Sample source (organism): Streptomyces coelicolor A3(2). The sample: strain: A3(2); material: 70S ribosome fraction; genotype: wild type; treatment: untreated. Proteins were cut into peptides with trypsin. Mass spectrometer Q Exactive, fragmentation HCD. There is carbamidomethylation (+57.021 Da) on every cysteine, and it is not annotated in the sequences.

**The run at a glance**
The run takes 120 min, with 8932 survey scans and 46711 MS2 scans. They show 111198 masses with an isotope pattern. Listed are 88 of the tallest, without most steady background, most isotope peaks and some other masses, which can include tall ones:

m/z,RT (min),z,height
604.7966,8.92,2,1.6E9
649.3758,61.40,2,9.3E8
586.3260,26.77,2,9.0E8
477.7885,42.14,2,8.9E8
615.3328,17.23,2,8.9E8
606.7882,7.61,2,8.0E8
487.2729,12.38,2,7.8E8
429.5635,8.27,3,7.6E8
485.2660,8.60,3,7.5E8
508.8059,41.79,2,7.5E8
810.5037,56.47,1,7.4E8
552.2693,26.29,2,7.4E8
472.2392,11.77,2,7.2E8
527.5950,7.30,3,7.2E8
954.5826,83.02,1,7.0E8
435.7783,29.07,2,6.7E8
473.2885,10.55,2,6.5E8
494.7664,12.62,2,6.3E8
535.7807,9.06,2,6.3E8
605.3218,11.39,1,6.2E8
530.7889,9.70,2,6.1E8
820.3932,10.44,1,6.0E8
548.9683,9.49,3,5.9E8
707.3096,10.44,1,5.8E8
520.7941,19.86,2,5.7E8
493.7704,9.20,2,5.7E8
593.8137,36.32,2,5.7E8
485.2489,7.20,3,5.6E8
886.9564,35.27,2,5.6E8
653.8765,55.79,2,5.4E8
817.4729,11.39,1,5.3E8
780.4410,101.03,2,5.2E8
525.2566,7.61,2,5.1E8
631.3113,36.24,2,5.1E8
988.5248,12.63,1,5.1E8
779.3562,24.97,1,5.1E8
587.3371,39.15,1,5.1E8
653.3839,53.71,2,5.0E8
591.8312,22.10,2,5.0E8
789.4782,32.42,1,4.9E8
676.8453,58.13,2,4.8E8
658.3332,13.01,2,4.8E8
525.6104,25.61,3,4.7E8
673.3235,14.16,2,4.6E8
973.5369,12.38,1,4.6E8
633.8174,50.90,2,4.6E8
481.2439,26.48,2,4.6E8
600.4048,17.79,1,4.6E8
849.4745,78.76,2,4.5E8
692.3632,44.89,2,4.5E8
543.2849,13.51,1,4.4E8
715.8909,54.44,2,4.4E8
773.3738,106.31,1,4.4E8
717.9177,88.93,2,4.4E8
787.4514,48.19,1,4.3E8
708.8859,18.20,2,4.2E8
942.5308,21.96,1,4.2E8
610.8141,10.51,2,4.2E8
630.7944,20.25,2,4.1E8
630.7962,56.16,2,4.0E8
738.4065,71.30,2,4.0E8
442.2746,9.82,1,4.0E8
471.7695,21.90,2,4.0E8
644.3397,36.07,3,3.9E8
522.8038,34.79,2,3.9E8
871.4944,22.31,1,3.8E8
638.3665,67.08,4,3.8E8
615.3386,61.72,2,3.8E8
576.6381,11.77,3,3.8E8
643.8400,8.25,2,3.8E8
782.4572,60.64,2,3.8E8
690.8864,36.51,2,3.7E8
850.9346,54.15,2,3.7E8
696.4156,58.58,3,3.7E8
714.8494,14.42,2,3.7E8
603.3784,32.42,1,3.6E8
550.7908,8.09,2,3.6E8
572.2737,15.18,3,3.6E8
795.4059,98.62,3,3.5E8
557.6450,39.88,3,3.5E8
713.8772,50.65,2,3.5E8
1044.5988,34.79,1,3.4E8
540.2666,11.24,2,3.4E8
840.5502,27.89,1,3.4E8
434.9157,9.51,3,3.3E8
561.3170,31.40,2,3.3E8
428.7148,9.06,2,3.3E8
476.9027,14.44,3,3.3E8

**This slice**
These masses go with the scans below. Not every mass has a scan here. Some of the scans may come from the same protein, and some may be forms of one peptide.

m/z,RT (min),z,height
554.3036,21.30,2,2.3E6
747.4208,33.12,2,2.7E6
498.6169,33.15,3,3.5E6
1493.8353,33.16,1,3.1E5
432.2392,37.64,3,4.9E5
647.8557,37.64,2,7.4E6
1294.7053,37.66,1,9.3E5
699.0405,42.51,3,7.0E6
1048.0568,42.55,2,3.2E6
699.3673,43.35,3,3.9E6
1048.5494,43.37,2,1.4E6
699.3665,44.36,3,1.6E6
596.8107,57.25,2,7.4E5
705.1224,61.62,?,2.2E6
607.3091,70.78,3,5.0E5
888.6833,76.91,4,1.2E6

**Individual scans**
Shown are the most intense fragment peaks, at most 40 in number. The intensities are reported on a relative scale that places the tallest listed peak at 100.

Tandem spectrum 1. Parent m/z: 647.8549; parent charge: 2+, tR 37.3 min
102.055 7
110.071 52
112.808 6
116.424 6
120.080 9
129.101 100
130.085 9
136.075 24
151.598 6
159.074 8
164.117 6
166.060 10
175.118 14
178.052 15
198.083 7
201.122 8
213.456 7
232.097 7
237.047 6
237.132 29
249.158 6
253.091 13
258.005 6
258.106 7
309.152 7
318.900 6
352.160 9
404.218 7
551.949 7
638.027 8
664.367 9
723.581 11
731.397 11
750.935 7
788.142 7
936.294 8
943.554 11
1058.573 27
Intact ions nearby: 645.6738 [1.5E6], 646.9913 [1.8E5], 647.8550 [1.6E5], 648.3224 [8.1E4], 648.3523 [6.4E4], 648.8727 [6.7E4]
Candidates, best first:
* VHDLVIVDTAGR (prob. 90%)
Source protein: Signal recognition particle protein (ffh, O69874)
Marked peaks:
ion	m/z
y1 +R	175.12
y4 +TAG	404.22
y7 +IVD	731.40
y9 +LV	943.55
y10 +D	1058.57
b2 +VH	237.13
b3 +D	352.16
Imm-H	110.07

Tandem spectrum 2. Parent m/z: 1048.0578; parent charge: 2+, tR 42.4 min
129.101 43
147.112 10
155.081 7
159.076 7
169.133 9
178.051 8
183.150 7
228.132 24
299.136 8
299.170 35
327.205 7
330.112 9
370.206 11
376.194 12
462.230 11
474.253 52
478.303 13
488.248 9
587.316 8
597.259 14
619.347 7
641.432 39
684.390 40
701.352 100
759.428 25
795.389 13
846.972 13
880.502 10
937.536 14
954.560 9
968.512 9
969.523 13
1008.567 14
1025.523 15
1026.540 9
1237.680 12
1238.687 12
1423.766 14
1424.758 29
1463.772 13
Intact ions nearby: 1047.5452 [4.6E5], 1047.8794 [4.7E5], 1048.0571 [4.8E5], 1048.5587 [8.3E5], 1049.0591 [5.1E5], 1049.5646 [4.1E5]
Candidates, best first:
* AGVAVYAPEPGNGVGDPVKVAK (prob. 90%)
Source protein: Signal recognition particle protein (ffh, O69874)
Marked peaks:
ion	m/z
y1 +K	147.11
y6	641.43
y13	1237.68
y13^2	619.35
y15 +PE	1463.77
b3 +AGV	228.13
b4 +A	299.17
y1-H2O	129.10
y13+i	1238.69

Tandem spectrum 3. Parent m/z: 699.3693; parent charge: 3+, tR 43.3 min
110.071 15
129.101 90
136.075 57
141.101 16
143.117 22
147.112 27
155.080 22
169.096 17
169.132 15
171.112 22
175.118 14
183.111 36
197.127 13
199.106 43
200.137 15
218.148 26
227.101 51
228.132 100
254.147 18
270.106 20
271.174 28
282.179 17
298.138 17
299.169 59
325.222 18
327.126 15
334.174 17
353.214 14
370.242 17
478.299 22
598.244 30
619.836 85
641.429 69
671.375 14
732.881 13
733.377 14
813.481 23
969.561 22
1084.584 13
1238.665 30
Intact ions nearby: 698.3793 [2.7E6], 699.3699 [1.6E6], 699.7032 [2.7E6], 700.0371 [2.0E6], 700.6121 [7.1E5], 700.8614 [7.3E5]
Relative to scan 2, this peptide measures about 0.99 Da heavier. Shared peaks include that scan's b3, b4, y1 and y6. Shifted by that mass, divided by the ion's charge: that scan's y13 to 1238.67, y13^2 to 619.84.
Candidates, best first:
* AGVAVYAPEPGN(deam)GVGDPVKVAK (prob. 90%)
Source protein: Signal recognition particle protein (ffh, O69874)
Marked peaks:
ion	m/z
y1 +K	147.11
y2 +A	218.15
y6	641.43
y8 +GD	813.48
y10 +GV	969.56
y11 +N(deam)	1084.58
y13 +PG	1238.67
y13^2	619.84
y15^2 +PE	732.88
b3 +AGV	228.13
b4 +A	299.17
y1-H2O	129.10
a3	200.14
a4	271.17
int(AP-CO)	141.10
int(VA-CO)	143.12
int(PG)	155.08
int(AP)	169.10
int(PV-CO)	169.13
int(VA)	171.11
int(PV)	197.13
int(PE-CO)	199.11
int(PE)	227.10
int(PGN(deam))	270.11
int(APE)	298.14
int(PVK)	325.22
int(PGN(deam)G)	327.13
int(AVY)	334.17
Imm-Y	136.08
y15^2+i	733.38

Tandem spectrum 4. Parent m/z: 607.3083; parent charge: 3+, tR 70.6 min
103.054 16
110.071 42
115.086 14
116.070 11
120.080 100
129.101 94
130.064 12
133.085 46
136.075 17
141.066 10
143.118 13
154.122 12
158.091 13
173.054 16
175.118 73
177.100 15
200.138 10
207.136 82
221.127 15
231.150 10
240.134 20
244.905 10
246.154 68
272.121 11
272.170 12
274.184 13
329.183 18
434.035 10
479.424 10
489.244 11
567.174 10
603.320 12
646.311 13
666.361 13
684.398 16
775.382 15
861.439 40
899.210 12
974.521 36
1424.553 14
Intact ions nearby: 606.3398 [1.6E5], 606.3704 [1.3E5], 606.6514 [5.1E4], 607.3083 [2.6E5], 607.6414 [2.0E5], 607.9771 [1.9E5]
Candidates, best first:
* DGVGFDGVVLSKLDGDAR (prob. 90%)
Source protein: Signal recognition particle protein (ffh, O69874)
Marked peaks:
ion	m/z
y1 +R	175.12
y2 +A	246.15
y6	646.31
y8 +SK	861.44
y9 +L	974.52
b2 +DG	173.05
b3 +V	272.12
y1-NH3	158.09
Imm-F	120.08

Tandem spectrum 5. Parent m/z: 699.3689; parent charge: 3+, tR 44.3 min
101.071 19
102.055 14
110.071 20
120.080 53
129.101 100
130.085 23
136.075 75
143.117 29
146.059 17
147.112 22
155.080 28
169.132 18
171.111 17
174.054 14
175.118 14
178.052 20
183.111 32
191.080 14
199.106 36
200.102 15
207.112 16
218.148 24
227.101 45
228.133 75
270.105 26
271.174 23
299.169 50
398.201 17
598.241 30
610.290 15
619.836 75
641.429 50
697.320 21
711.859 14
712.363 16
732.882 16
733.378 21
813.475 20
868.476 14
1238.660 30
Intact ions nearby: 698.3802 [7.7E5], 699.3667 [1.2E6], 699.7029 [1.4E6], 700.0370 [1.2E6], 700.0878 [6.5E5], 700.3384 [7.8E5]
Same precursor as scan 3. The peaks in common include that scan's b4, y1, y2, y6, y8, y13, y13^2 and y15^2.
Candidates, best first:
* AGVAVYAPEPGN(deam)GVGDPVKVAK (prob. 80%)
* anything else (prob. 20%)
Source protein: Signal recognition particle protein (ffh, O69874), if the peptide is right
Marked peaks:
ion	m/z
y1 +K	147.11
y2 +A	218.15
y6	641.43
y8 +GD	813.48
y13	1238.66
y13^2	619.84
y15^2 +PE	732.88
b3 +AGV	228.13
b4 +A	299.17
y1-H2O	129.10
y1-NH3	130.09
a2	101.07
a4	271.17
int(VA-CO)	143.12
int(PG)	155.08
int(VA)	171.11
int(PE-CO)	199.11
int(PE)	227.10
int(PGN(deam))	270.11
Imm-E	102.06
Imm-Y	136.08
y15^2+i	733.38

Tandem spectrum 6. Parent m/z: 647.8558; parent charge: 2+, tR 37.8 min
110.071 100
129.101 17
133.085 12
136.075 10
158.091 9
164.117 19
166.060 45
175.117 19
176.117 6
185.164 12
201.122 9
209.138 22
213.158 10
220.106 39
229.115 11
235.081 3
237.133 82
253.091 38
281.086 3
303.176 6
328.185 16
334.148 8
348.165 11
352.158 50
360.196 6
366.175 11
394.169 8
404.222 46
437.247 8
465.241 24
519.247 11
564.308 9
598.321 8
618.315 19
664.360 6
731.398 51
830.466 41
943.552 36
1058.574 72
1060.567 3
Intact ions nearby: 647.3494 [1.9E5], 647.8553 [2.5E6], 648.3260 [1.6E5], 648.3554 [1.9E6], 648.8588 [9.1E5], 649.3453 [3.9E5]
Same precursor as scan 1. Shared peaks include scan 1's b2, b3, y1, y4, y7, y9 and y10.
Candidates, best first:
* VHDLVIVDTAGR (prob. 99%)
Source protein: Signal recognition particle protein (ffh, O69874)
Marked peaks:
ion	m/z
y1 +R	175.12
y3 +AG	303.18
y4 +T	404.22
y5 +D	519.25
y6 +V	618.32
y7 +I	731.40
y8 +V	830.47
y9 +L	943.55
y10 +D	1058.57
y11^2 +H	598.32
b2 +VH	237.13
b3 +D	352.16
b4 +L	465.24
b5 +V	564.31
y1-NH3	158.09
b3-H2O	334.15
a2	209.14
a4	437.25
int(LV-CO)	185.16
int(DL-CO)	201.12
int(LV)	213.16
int(DL)	229.12
int(HD)	253.09
int(DLV)	328.19
int(HDL)	366.18
Imm-H	110.07

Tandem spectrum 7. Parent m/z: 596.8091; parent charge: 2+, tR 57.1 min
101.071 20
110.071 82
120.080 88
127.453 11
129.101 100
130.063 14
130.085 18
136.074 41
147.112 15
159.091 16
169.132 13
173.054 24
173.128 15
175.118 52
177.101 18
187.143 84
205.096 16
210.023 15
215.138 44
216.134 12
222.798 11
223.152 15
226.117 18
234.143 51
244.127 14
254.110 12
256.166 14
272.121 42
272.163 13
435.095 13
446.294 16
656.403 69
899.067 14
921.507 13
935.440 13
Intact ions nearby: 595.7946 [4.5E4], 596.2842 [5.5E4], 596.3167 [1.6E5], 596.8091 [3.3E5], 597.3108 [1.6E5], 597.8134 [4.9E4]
Relative to scan 4, the neutral mass is about 627.30 Da lighter. Shared peaks include that scan's b2 and b3. Moved by the same mass: scan 4's y8 to 234.14 (y2 here).
Candidates, best first:
* DGVGFDGVVLSK (prob. 90%)
Source protein: Signal recognition particle protein (ffh, O69874)
Marked peaks:
ion	m/z
y1 +K	147.11
y2 +S	234.14
y4 +VL	446.29
b2 +DG	173.05
b3 +V	272.12
y1-H2O	129.10
y1-NH3	130.09
y2-H2O	216.13
b3-H2O	254.11
a3	244.13
int(GVV)	256.17
Imm-F	120.08

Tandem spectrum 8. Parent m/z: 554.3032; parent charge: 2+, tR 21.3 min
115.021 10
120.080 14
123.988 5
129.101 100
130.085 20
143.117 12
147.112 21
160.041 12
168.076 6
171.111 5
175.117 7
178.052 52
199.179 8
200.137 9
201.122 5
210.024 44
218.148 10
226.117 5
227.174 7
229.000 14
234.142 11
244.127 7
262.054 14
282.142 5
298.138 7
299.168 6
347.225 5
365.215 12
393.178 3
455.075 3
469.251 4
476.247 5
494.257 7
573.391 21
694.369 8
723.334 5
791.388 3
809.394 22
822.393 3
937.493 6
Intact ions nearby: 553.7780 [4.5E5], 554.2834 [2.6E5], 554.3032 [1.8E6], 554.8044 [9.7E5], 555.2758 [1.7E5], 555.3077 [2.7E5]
Candidates, best first:
* VAKDSIEFAK (prob. 99%)
Source protein: Signal recognition particle protein (ffh, O69874)
Marked peaks:
ion	m/z
y1 +K	147.11
y2 +A	218.15
y3 +F	365.22
y4 +E	494.26
y6 +SI	694.37
y7 +D	809.39
y8 +K	937.49
y8^2	469.25
b2 +VA	171.11
y1-H2O	129.10
y1-NH3	130.09
y2-H2O	200.14
y2-NH3	201.12
y4-H2O	476.25
y7-H2O	791.39
b6-NH3^2	299.17
a2	143.12
Imm-F	120.08

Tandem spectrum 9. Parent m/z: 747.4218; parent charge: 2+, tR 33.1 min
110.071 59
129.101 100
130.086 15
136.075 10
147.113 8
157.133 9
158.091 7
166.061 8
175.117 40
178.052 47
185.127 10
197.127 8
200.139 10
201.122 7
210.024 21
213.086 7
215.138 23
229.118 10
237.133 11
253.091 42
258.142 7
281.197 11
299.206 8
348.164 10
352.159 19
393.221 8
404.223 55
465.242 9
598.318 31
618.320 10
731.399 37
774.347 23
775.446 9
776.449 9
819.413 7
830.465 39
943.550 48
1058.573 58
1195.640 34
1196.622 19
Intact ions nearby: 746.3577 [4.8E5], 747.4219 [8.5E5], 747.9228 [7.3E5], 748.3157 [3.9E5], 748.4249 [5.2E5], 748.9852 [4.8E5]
Relative to scan 6, the neutral mass is about 199.13 Da heavier. Recurring here: that scan's y1, y4, y6, y7, y8, y9, y10 and y11^2.
Candidates, best first:
* AKVHDLVIVDTAGR (prob. 98%)
Source protein: Signal recognition particle protein (ffh, O69874)
Marked peaks:
ion	m/z
y1 +R	175.12
y4 +TAG	404.22
y6 +VD	618.32
y7 +I	731.40
y8 +V	830.47
y9 +L	943.55
y10 +D	1058.57
y11 +H	1195.64
y11^2	598.32
b2 +AK	200.14
b3 +V	299.21
y1-NH3	158.09
b3-H2O	281.20
int(DL-CO)	201.12
int(DL)	229.12
int(VH)	237.13
int(HD)	253.09
int(VHD)	352.16
int(VHDL)	465.24
Imm-H	110.07

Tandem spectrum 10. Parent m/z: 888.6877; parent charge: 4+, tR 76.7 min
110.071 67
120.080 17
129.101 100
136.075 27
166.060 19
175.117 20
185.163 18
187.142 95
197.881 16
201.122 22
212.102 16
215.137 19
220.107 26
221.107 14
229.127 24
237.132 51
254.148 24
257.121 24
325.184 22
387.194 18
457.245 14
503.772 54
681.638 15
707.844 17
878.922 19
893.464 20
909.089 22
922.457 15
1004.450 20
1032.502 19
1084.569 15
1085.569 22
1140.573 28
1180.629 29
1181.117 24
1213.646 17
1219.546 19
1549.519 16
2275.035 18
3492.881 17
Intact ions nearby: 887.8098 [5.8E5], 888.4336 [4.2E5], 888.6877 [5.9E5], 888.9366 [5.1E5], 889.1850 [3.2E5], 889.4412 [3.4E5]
Candidates, best first:
* GGAALSIASVTGKPIM(ox)FASNGEKLDDFDAFHPDR as its M+1 isotope (prob. 60%)
* anything else (prob. 40%)
Source protein: Signal recognition particle protein (ffh, O69874), if the peptide is right
Marked peaks:
ion	m/z
y1 +R	175.12
y3 +PD	387.19
y8	1004.45
y21^2	1219.55
b4	257.12
a4	229.13
Imm-H	110.07
Imm-F	120.08

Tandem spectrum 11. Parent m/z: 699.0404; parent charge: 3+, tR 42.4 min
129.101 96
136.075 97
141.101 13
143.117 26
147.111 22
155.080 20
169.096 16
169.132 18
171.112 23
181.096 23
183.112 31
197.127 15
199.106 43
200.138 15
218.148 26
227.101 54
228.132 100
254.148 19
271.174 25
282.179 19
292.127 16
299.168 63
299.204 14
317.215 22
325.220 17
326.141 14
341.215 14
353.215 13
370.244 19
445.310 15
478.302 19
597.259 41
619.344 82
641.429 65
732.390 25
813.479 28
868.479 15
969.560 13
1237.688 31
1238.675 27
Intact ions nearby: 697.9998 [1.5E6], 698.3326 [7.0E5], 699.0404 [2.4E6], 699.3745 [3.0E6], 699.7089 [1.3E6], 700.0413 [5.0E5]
The same neutral mass as scan 2, in a different charge state and at about the same time. Shared peaks include that scan's b3, b4, y1, y6, y13 and y13^2.
Candidates, best first:
* AGVAVYAPEPGNGVGDPVKVAK (prob. 99%)
Source protein: Signal recognition particle protein (ffh, O69874)
Marked peaks:
ion	m/z
y1 +K	147.11
y2 +A	218.15
y3 +V	317.22
y4 +K	445.31
y6 +PV	641.43
y8 +GD	813.48
y10 +GV	969.56
y13 +PGN	1237.69
y13^2	619.34
y15^2 +PE	732.39
b3 +AGV	228.13
b4 +A	299.17
y1-H2O	129.10
y3-H2O	299.20
a3	200.14
a4	271.17
int(AP-CO)	141.10
int(VA-CO)	143.12
int(PG)	155.08
int(AP)	169.10
int(PV-CO)	169.13
int(VA)	171.11
int(PV)	197.13
int(PE-CO)	199.11
int(PE)	227.10
int(PVK)	325.22
int(PGNG)	326.14
Imm-Y	136.08

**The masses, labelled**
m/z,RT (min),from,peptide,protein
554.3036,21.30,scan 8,VAKDSIEFAK,ffh
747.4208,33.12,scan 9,AKVHDLVIVDTAGR,ffh
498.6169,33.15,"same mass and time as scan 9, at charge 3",AKVHDLVIVDTAGR,ffh
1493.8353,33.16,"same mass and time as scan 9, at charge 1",AKVHDLVIVDTAGR,ffh
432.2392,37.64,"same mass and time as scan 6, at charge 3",VHDLVIVDTAGR,ffh
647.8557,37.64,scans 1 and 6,VHDLVIVDTAGR,ffh
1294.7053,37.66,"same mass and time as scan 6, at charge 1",VHDLVIVDTAGR,ffh
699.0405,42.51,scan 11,AGVAVYAPEPGNGVGDPVKVAK,ffh
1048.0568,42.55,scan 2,AGVAVYAPEPGNGVGDPVKVAK,ffh
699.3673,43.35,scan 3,AGVAVYAPEPGN(deam)GVGDPVKVAK,ffh
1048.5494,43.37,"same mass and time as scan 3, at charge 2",AGVAVYAPEPGN(deam)GVGDPVKVAK,ffh
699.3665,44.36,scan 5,AGVAVYAPEPGN(deam)GVGDPVKVAK (uncertain),"ffh, if the peptide is right"
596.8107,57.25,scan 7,DGVGFDGVVLSK,ffh
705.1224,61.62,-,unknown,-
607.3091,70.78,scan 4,DGVGFDGVVLSKLDGDAR,ffh
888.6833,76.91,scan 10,GGAALSIASVTGKPIM(ox)FASNGEKLDDFDAFHPDR as its M+1 isotope (uncertain),"ffh, if the peptide is right"

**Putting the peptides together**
- Scans 1, 2, 3, 4, 6, 7, 8, 9 and 11: 6 peptides of Signal recognition particle protein (ffh, O69874). These scans cover residues 188-230 and 274-291 of its 550 residues. Scans 5 and 10 may belong here too.